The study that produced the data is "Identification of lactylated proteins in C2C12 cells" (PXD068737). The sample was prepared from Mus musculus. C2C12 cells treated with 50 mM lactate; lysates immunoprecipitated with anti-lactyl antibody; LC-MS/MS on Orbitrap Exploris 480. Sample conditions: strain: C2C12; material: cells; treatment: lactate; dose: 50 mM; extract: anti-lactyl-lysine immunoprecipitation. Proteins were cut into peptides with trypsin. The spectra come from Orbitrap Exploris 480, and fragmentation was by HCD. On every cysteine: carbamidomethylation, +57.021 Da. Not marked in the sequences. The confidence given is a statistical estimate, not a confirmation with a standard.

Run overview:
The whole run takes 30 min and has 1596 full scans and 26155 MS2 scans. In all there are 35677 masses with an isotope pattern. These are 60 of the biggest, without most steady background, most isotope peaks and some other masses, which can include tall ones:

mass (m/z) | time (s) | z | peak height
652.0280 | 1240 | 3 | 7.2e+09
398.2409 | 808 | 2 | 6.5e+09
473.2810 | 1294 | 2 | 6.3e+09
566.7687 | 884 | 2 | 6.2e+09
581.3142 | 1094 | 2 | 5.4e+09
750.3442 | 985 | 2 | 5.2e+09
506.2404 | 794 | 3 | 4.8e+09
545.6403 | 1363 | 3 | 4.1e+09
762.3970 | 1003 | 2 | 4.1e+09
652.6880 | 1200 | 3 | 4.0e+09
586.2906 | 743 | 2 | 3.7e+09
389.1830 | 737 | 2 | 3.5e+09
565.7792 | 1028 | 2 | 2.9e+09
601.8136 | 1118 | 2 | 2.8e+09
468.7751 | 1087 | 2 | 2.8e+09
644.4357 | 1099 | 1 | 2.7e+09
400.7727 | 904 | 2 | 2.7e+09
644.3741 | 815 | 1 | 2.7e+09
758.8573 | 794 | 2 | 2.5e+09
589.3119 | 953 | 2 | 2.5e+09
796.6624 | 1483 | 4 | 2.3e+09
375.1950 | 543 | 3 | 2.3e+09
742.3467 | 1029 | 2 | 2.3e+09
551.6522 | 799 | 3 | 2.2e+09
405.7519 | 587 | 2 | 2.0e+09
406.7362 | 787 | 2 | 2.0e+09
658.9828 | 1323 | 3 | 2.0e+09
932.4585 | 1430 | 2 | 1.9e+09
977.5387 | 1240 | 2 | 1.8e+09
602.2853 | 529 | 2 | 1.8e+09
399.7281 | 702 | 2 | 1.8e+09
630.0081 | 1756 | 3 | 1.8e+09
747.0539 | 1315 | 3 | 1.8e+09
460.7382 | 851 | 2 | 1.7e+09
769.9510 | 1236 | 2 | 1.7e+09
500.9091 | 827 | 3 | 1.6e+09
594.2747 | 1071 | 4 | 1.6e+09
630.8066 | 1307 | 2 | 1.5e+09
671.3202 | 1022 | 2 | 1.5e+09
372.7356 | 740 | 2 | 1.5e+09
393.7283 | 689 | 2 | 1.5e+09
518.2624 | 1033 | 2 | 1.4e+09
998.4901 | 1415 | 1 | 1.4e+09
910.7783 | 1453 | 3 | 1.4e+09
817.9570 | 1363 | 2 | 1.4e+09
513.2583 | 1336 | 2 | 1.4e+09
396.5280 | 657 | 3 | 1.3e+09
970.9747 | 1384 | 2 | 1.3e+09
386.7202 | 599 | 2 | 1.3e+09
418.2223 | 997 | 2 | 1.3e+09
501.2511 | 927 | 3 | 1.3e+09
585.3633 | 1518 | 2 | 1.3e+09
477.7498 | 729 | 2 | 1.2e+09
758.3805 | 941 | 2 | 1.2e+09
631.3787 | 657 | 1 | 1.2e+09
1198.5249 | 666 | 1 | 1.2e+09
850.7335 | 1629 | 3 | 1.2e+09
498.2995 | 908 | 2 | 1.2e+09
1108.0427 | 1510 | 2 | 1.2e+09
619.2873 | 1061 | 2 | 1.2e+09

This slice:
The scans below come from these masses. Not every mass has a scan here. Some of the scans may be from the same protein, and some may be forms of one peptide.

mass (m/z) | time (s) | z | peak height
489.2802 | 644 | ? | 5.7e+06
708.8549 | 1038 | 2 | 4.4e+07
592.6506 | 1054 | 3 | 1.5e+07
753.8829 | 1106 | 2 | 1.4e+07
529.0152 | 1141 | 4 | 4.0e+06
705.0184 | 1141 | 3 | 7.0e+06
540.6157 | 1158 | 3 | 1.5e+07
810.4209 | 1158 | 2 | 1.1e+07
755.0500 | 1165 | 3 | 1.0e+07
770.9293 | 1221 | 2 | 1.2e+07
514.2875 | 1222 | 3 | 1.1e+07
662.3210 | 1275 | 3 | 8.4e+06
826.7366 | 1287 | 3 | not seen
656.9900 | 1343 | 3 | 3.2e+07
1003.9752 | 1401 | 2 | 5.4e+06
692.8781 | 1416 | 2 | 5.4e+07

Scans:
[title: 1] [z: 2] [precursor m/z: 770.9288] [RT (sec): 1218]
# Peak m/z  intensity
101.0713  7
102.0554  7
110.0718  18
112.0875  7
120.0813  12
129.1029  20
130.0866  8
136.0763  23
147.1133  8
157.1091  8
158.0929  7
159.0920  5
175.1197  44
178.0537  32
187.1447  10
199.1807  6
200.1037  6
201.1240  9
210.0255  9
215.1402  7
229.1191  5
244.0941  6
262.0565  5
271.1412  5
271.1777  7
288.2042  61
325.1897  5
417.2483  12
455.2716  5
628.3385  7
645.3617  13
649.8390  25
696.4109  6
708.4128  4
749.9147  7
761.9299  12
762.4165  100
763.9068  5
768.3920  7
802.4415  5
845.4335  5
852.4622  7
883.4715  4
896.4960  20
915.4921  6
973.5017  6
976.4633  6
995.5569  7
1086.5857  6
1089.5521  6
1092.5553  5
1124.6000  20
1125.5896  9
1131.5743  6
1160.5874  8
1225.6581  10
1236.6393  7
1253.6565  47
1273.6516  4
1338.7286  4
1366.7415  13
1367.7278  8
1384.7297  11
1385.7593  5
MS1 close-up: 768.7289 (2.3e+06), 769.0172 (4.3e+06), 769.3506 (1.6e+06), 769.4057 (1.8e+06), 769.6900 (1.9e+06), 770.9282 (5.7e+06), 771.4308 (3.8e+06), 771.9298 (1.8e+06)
Fragment ions:
101.0713: Imm-Q
102.0554: Imm-E
112.0875: Imm-R-NH3
157.1091: y1-H2O
158.0929: y1-NH3
175.1197: y1
200.1037: internal QA
201.1240: internal EV-CO
229.1191: internal EV
271.1777: y2-NH3
288.2042: y2
417.2483: y3
455.2716: b4
628.3385: y5-NH3
645.3617: y5
696.4109: b6
761.9299: prec-H2O^2
762.4165: prec-NH3^2
845.4335: y7
896.4960: b8
973.5017: y8
995.5569: b9
1086.5857: y9
1124.6000: b10
1225.6581: a11
1236.6393: b11-NH3
1253.6565: b11
1366.7415: b12
1367.7278: y12-NH3
1384.7297: y12
Candidate peptides:
1. RANLLQAEVEELR (confidence 99%)
Protein: Myosin-3 (Myh3, P13541)

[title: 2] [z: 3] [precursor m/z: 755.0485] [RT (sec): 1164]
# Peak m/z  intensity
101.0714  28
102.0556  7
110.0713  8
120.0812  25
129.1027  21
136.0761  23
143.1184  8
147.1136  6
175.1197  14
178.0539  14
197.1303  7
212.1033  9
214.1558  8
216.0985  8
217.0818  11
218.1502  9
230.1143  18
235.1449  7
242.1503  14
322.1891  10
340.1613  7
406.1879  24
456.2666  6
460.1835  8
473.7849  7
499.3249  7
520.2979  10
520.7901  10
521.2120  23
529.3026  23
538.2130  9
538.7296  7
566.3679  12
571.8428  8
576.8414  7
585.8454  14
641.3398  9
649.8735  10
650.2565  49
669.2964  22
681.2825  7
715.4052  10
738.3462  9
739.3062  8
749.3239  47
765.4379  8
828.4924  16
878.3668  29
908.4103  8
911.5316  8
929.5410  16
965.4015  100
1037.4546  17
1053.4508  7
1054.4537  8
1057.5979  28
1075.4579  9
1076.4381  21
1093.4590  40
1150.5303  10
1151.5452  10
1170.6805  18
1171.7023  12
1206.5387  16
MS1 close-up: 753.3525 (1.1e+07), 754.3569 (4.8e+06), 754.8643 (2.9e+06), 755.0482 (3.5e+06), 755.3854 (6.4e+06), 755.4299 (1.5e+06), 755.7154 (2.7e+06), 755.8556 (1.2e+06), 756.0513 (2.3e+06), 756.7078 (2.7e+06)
Fragment ions:
101.0714: Imm-Q
102.0556: Imm-E
129.1027: b2^2
175.1197: y1
214.1558: internal QL-CO
216.0985: internal QS
217.0818: internal TD
242.1503: internal QL
406.1879: y3
456.2666: b8-H2O^2
499.3249: b4
520.2979: b9-H2O^2
520.7901: b9-NH3^2
521.2120: y4
529.3026: b9^2
538.7296: y9-NH3^2
576.8414: b10-H2O^2
585.8454: b10^2
649.8735: b11^2
650.2565: y5
715.4052: b6
749.3239: y6
828.4924: b7
878.3668: y7
911.5316: b8-H2O
929.5410: b8
965.4015: y8
1057.5979: b9
1075.4579: y9-H2O
1076.4381: y9-NH3
1093.4590: y9
1170.6805: b10
1206.5387: y10
Candidate peptides:
1. KKLETDLTQLQSEVEDACR (confidence 99%)
Protein: Myosin-3 (Myh3, P13541)
Looks chimeric with: AGTQIENIDEDFR (2+), giving b3 230.1143, y2 322.1891, y5 681.2825, y7 908.4103, y8 1037.4546

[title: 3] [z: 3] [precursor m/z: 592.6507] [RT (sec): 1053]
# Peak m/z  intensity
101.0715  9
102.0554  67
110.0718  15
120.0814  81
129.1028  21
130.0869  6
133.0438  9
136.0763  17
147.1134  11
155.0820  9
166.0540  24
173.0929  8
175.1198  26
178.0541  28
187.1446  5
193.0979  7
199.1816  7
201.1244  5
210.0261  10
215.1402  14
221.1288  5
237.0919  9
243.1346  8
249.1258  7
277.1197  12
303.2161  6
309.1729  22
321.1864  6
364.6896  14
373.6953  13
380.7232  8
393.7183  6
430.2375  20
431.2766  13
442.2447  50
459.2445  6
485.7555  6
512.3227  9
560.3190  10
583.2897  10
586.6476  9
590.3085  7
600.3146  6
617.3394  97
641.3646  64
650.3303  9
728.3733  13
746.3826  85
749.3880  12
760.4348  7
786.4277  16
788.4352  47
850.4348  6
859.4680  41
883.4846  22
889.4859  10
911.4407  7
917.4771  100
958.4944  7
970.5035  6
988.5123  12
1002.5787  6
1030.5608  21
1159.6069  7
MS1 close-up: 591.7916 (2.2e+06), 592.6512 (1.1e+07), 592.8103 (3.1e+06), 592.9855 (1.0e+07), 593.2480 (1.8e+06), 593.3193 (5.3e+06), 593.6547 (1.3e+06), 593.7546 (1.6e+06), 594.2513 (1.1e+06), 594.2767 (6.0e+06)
Fragment ions:
101.0715: Imm-Q
102.0554: Imm-E
120.0814: Imm-F
175.1198: y1
215.1402: internal EL-CO
243.1346: internal EL
249.1258: internal EF-CO
277.1197: internal EF
303.2161: y2
309.1729: y5^2
321.1864: b5^2
364.6896: y6-H2O^2
373.6953: y6^2
430.2375: y7^2
431.2766: y3
459.2445: b7^2
485.7555: y8-H2O^2
512.3227: b4
560.3190: y4
586.6476: prec-H2O^3
600.3146: y5-NH3
617.3394: y5
641.3646: b5
728.3733: y6-H2O
746.3826: y6
760.4348: a6
788.4352: b6
859.4680: y7
889.4859: a7
917.4771: b7
970.5035: y8-H2O
988.5123: y8
1030.5608: b8
1159.6069: b9
Candidate peptides:
1. IRELEFELEGEQKR (confidence 99%)
Protein: Myosin-3 (Myh3, P13541)

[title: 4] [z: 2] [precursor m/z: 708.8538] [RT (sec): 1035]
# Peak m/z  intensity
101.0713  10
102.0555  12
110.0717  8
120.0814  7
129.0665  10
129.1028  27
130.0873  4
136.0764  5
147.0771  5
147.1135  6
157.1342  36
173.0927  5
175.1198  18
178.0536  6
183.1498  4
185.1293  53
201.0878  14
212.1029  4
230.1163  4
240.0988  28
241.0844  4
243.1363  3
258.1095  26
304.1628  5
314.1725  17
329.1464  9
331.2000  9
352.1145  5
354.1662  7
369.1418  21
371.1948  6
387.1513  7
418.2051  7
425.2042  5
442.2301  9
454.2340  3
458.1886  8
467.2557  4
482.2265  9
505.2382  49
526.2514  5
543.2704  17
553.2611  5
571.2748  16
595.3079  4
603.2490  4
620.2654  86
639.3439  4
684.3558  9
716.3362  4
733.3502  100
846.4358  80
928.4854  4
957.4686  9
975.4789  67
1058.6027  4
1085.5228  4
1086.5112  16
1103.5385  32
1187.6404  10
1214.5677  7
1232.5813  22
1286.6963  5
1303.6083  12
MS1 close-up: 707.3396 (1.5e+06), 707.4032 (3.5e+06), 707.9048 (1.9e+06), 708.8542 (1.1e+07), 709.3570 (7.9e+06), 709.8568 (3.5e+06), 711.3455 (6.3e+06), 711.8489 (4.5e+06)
Fragment ions:
101.0713: Imm-Q
102.0555: Imm-E
157.1342: a2
173.0927: internal AE-CO
175.1198: y1
185.1293: b2
201.0878: internal AE
230.1163: internal EQ-CO
240.0988: internal EQ-H2O
243.1363: internal EL
258.1095: internal EQ
304.1628: y2
314.1725: b3
329.1464: internal AEQ
369.1418: internal EQE-H2O
371.1948: internal QEL
387.1513: internal EQE
418.2051: y3
425.2042: b4-NH3
442.2301: b4
458.1886: internal AEQE
505.2382: y4
543.2704: y9-H2O^2
553.2611: b5-H2O
571.2748: b5
620.2654: y5
684.3558: b6
733.3502: y6
846.4358: y7
957.4686: y8-H2O
975.4789: y8
1085.5228: y9-H2O
1086.5112: y9-NH3
1103.5385: y9
1214.5677: y10-H2O
1232.5813: y10
1303.6083: y11
Candidate peptides:
1. LAEQELLDSNER (confidence 99%)
Protein: Myosin-3 (Myh3, P13541)

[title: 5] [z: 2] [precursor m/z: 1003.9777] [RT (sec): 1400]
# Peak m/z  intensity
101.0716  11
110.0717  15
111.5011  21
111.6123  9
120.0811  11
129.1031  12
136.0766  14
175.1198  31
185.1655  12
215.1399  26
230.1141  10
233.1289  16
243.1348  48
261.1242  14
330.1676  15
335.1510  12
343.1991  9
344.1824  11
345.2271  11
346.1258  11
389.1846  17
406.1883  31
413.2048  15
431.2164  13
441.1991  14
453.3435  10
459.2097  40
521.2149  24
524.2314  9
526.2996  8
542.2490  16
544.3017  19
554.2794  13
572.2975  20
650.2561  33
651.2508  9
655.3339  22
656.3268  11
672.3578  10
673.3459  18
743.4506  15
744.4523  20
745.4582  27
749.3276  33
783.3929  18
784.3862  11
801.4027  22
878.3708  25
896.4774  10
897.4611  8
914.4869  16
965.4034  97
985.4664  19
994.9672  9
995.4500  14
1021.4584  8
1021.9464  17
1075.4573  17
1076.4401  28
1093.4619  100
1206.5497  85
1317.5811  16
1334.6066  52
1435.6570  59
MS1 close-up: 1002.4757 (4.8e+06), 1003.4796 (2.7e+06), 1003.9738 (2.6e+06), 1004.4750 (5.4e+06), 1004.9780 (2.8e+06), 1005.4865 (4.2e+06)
Against scan 2, this peptide measures about 256.18 Da lighter. Recurring here: scan 2's y3, y4, y5, y6, y7, y8, y9 and y10. Moved by the same mass: that scan's b4 to 243.1348 (b2 here), b7 to 572.2975 (b5 here), b8 to 673.3459 (b6 here), b9 to 801.4027 (b7 here), b10 to 914.4869 (b8 here).
Fragment ions:
101.0716: Imm-Q
175.1198: y1
215.1399: a2
230.1141: internal TQ
243.1348: b2
330.1676: internal TDL
335.1510: y2
343.1991: internal LTQ
344.1824: b3
346.1258: internal ETD
406.1883: y3
431.2164: a4
441.1991: b4-H2O
459.2097: b4
521.2149: y4
544.3017: a5
554.2794: b5-H2O
572.2975: b5
650.2561: y5
655.3339: b6-H2O
673.3459: b6
749.3276: y6
783.3929: b7-H2O
801.4027: b7
878.3708: y7
896.4774: b8-H2O
897.4611: b8-NH3
914.4869: b8
965.4034: y8
994.9672: prec-H2O^2
1075.4573: y9-H2O
1076.4401: y9-NH3
1093.4619: y9
1206.5497: y10
1317.5811: y11-NH3
1334.6066: y11
1435.6570: y12
Candidate peptides:
1. LETDLTQLQSEVEDACR (confidence 99%)
Protein: Myosin-3 (Myh3, P13541)

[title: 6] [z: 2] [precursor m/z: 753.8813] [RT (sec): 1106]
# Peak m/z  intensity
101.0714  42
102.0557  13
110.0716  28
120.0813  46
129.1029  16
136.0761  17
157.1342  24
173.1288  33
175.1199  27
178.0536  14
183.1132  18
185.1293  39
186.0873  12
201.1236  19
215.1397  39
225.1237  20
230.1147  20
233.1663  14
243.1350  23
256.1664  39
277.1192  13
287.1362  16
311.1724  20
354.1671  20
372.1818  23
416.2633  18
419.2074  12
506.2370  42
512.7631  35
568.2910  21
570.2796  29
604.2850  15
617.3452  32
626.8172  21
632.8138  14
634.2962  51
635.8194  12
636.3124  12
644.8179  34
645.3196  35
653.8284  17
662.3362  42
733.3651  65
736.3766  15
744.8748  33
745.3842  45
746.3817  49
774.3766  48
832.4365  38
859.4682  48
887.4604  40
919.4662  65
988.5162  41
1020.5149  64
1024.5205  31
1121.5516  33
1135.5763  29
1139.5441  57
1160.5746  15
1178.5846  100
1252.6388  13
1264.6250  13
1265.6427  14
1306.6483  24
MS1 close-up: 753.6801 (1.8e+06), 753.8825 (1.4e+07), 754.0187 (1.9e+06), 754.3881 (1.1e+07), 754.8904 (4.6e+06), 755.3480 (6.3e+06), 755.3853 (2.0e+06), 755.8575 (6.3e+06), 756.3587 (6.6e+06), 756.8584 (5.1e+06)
Compared with scan 3, the neutral mass is about 269.18 Da lighter. Shared peaks include scan 3's y1, y5, y6, y7 and y8. Moved by the same mass: scan 3's b4 to 243.1350 (b2 here), b5 to 372.1818 (b3 here).
Fragment ions:
101.0714: Imm-Q
102.0557: a1
120.0813: Imm-F
175.1199: y1
215.1397: a2
225.1237: b2-H2O
243.1350: b2
354.1671: b3-H2O
372.1818: b3
568.2910: y9^2
617.3452: y5
632.8138: y10^2
744.8748: prec-H2O^2
746.3817: y6
859.4682: y7
988.5162: y8
1135.5763: y9
1264.6250: y10
Candidate peptides:
1. ELEFELEGEQKR (confidence 99%)
Protein: Myosin-3 (Myh3, P13541)

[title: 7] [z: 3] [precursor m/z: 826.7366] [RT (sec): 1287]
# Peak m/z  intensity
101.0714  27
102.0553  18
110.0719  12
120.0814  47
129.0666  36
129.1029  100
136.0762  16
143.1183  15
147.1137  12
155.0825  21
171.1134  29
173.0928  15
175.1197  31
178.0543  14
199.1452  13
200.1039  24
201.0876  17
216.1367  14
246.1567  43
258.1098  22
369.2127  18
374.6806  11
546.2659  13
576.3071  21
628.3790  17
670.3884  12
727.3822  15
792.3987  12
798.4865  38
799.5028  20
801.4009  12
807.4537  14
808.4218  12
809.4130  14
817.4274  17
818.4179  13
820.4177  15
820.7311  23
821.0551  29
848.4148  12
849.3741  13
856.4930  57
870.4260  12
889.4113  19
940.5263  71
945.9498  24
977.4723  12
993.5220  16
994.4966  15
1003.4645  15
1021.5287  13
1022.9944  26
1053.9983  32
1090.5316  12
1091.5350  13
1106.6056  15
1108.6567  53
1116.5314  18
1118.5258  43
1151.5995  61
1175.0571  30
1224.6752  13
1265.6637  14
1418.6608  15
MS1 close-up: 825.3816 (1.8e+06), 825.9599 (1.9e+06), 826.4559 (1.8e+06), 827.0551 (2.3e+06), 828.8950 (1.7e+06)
Fragment ions:
101.0714: Imm-Q
102.0553: Imm-E
175.1197: y1
246.1567: y2
374.6806: y6^2
820.7311: prec-NH3^3
889.4113: y15^2
945.9498: y16^2
1003.4645: y17^2
1053.9983: y18^2
1116.5314: b19^2
1118.5258: y19^2
1175.0571: y20^2
Candidate peptides:
1. KLETDLTQLQSEVEDACRDAR picked at isotope +1 (confidence 90%)
Protein: Myosin-3 (Myh3, P13541)

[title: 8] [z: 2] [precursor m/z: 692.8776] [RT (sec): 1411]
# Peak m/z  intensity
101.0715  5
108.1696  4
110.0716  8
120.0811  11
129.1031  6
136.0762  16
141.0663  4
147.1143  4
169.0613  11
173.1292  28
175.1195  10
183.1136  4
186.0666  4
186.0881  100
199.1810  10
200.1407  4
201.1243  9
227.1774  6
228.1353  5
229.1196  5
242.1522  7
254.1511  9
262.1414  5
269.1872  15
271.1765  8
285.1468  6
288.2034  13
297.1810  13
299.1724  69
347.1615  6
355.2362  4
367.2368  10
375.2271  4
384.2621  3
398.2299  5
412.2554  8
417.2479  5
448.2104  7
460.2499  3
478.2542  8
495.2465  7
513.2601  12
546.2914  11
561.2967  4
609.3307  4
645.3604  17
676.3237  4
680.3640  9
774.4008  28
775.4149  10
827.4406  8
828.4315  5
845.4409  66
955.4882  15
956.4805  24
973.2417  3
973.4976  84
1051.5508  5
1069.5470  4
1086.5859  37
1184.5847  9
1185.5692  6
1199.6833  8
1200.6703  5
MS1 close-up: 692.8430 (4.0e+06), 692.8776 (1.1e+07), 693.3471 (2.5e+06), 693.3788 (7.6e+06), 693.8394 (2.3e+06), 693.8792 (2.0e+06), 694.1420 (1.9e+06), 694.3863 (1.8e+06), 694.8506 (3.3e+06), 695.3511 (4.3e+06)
Against scan 1, this peptide measures about 156.10 Da lighter. Shared peaks include scan 1's y1, y2, y3, y5, y7, y8 and y9. Shifted by that mass: that scan's b4 to 299.1724 (b3 here).
Fragment ions:
101.0715: Imm-Q
169.0613: b2-NH3
175.1195: y1
186.0881: b2
199.1810: internal LL-CO
200.1407: internal NL-CO
201.1243: internal EV-CO
227.1774: internal LL
228.1353: internal NL
229.1196: internal EV
242.1522: internal LQ
271.1765: a3
288.2034: y2
299.1724: b3
355.2362: internal LLQ
384.2621: a4
412.2554: b4
417.2479: y3
478.2542: y8-H2O^2
546.2914: y4
645.3604: y5
774.4008: y6
845.4409: y7
955.4882: y8-H2O
956.4805: y8-NH3
973.4976: y8
1069.5470: y9-NH3
1086.5859: y9
Candidate peptides:
1. ANLLQAEVEELR (confidence 99%)
Protein: Myosin-3 (Myh3, P13541)

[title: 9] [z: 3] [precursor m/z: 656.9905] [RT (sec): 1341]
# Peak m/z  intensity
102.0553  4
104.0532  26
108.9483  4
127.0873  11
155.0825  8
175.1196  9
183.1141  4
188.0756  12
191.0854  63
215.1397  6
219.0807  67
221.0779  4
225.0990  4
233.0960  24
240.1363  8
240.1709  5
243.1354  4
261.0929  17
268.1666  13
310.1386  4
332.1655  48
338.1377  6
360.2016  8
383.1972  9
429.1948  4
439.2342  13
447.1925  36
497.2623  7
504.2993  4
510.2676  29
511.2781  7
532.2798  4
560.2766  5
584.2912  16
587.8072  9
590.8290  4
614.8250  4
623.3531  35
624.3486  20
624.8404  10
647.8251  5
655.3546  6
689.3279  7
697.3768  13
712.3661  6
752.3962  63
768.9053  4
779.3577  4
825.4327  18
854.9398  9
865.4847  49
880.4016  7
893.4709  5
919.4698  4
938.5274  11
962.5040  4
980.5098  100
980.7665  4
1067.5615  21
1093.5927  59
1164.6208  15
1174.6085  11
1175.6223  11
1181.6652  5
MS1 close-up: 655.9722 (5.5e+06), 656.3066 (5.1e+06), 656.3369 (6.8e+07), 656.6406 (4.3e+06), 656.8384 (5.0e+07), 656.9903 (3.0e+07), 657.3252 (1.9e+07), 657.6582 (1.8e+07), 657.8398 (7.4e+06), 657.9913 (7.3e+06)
Fragment ions:
102.0553: Imm-E
104.0532: Imm-M
175.1196: y1
233.0960: a2
261.0929: b2
360.2016: y3
497.2623: y4
584.2912: y5
590.8290: y10^2
655.3546: y11^2
697.3768: y6
712.3661: y12^2
768.9053: y13^2
825.4327: y7
854.9398: y15^2
919.4698: y16^2
938.5274: y8
1067.5615: y9
Candidate peptides:
1. MEGDLNEIEIQLSHANR (confidence 99%)
Protein: Myosin-3 (Myh3, P13541)
Looks chimeric with: M[Oxidation]ALDIEIATYR (2+), giving b2 219.0807, b3 332.1655, y3 439.2342, b4 447.1925, y4 510.2676, b5 560.2766, y5 623.3531, y6 752.3962, y7 865.4847, y8 980.5098, y9 1093.5927

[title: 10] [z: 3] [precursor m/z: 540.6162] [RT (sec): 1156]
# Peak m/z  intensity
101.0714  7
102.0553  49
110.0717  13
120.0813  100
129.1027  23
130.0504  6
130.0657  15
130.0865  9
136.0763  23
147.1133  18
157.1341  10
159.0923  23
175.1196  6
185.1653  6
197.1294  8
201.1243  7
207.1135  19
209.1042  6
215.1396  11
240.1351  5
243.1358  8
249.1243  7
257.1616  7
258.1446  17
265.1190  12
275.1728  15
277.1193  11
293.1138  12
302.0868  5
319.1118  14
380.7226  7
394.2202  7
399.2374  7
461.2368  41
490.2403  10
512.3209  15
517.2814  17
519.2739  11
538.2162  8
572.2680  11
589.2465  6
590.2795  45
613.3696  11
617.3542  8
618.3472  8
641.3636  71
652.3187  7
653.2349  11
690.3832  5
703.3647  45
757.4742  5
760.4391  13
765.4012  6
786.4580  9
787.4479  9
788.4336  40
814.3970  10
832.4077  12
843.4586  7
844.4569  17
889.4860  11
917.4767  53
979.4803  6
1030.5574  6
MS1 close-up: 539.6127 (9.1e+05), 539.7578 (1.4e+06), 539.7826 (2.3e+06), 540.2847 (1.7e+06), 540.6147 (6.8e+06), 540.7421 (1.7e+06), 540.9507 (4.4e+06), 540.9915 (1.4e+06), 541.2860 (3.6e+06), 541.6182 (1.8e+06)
Relative to scan 3, the neutral mass is about 156.10 Da lighter. Recurring here: that scan's b4, b5, b6, b7 and b8. Shifted by that mass: that scan's y2 to 147.1133 (y1 here), y3 to 275.1728 (y2 here), y5 to 461.2368 (y4 here), y6 to 590.2795 (y5 here), y7 to 703.3647 (y6 here).
Fragment ions:
101.0714: Imm-Q
102.0553: Imm-E
120.0813: Imm-F
129.1027: y1-H2O
130.0865: y1-NH3
147.1133: y1
215.1396: internal EL-CO
243.1358: internal EL
249.1243: internal EF-CO
257.1616: y2-H2O
258.1446: y2-NH3
275.1728: y2
277.1193: internal EF
399.2374: b3
461.2368: y4
490.2403: y8^2
512.3209: b4
572.2680: y5-H2O
590.2795: y5
613.3696: a5
641.3636: b5
703.3647: y6
760.4391: a6
788.4336: b6
814.3970: y7-H2O
832.4077: y7
889.4860: a7
917.4767: b7
979.4803: y8
1030.5574: b8
Candidate peptides:
1. IRELEFELEGEQK (confidence 99%)
Protein: Myosin-3 (Myh3, P13541)

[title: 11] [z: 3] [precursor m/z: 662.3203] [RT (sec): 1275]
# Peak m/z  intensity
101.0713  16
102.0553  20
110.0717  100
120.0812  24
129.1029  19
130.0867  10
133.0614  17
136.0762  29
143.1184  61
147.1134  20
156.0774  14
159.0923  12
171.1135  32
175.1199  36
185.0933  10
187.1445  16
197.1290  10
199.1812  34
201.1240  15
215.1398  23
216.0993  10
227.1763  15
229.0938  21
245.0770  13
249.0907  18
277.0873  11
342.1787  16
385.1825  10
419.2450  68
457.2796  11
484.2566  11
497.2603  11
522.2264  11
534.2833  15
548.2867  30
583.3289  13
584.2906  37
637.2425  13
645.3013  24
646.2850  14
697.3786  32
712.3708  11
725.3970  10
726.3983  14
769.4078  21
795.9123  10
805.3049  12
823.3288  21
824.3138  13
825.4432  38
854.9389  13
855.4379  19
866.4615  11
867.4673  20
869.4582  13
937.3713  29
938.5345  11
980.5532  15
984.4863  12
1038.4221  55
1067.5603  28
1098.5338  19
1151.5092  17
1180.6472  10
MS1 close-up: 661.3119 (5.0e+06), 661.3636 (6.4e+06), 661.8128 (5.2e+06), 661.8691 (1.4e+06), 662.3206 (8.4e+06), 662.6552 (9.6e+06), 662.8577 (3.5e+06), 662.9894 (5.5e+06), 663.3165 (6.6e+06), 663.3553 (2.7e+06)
Compared with scan 9, the neutral mass is about 15.99 Da heavier. The peaks in common include scan 9's y4, y5, y6, y7, y8, y9, y12^2 and y15^2. Shifted by that mass: scan 9's b2 to 277.0873.
Fragment ions:
101.0713: Imm-Q
102.0553: Imm-E
110.0717: Imm-H
175.1199: y1
249.0907: a2
277.0873: b2
497.2603: y4
534.2833: y9^2
584.2906: y5
697.3786: y6
712.3708: y12^2
805.3049: b7
825.4432: y7
854.9389: y15^2
855.4379: y15^2 isotope
938.5345: y8
1067.5603: y9
1180.6472: y10
Candidate peptides:
1. M[Oxidation]EGDLNEIEIQLSHANR (confidence 99%)
Protein: Myosin-3 (Myh3, P13541)

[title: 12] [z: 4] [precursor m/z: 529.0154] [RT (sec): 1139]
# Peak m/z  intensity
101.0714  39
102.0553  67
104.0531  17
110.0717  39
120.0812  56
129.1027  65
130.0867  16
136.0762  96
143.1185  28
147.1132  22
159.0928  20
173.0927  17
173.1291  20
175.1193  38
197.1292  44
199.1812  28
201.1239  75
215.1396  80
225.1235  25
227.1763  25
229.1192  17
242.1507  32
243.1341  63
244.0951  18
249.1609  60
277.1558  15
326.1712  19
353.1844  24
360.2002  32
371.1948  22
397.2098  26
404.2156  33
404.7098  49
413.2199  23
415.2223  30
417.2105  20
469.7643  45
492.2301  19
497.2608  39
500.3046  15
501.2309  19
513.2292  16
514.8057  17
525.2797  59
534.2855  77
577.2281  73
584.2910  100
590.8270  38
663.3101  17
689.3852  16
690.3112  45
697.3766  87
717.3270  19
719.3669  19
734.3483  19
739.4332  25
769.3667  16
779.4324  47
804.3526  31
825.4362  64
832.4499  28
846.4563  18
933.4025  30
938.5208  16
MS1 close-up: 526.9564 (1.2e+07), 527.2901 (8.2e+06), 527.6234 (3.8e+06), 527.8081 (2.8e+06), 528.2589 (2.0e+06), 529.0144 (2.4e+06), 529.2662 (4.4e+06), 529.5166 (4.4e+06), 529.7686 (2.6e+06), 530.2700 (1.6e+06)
Relative to scan 11, this peptide measures about 128.09 Da heavier. Recurring here: that scan's y1, y4, y5, y6, y7, y8 and y9^2. Moved by the same mass: that scan's b7 to 933.4025 (b8 here).
Fragment ions:
101.0714: Imm-Q
102.0553: Imm-E
104.0531: Imm-M
110.0717: Imm-H
173.1291: internal LS-CO
175.1193: y1
201.1239: internal LS
215.1396: internal EI-CO
225.1235: internal EI-H2O
229.1192: internal DL
242.1507: internal IQ
243.1341: internal EI
244.0951: internal NE
353.1844: internal EIQ-H2O
360.2002: y3
371.1948: internal EIQ
404.2156: y7-H2O^2
404.7098: y7-NH3^2
413.2199: y7^2
469.7643: y8^2
497.2608: y4
513.2292: b5-CH4SO
525.2797: y9-H2O^2
534.2855: y9^2
577.2281: b5
584.2910: y5
590.8270: y10^2
690.3112: b6
697.3766: y6
804.3526: b7
825.4362: y7
933.4025: b8
938.5208: y8
Candidate peptides:
1. KM[Oxidation]EGDLNEIEIQLSHANR (confidence 99%)
Protein: Myosin-3 (Myh3, P13541)

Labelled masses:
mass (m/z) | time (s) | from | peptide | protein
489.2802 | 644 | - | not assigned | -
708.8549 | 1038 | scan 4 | LAEQELLDSNER | Myh3
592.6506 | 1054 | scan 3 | IRELEFELEGEQKR | Myh3
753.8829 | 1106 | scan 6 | ELEFELEGEQKR | Myh3
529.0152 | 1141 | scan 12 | KM[Oxidation]EGDLNEIEIQLSHANR | Myh3
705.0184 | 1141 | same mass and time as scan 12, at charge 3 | KM[Oxidation]EGDLNEIEIQLSHANR | Myh3
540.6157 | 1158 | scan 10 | IRELEFELEGEQK | Myh3
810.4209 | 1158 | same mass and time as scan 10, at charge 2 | IRELEFELEGEQK | Myh3
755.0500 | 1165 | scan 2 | KKLETDLTQLQSEVEDACR | Myh3
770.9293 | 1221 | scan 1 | RANLLQAEVEELR | Myh3
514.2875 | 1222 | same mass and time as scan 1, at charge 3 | RANLLQAEVEELR | Myh3
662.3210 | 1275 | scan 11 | M[Oxidation]EGDLNEIEIQLSHANR | Myh3
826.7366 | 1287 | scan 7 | KLETDLTQLQSEVEDACRDAR picked at isotope +1 | Myh3
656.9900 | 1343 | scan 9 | MEGDLNEIEIQLSHANR | Myh3
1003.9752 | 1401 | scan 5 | LETDLTQLQSEVEDACR | Myh3
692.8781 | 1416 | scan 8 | ANLLQAEVEELR | Myh3

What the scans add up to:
- Scans 1, 2, 3, 4, 5, 6, 7, 8, 9, 10, 11 and 12: 11 peptides of Myosin-3 (Myh3, P13541). These scans cover residues 1618-1635, 1678-1690, 1702-1713, 1729-1750 and 1820-1833 of its 1940 residues.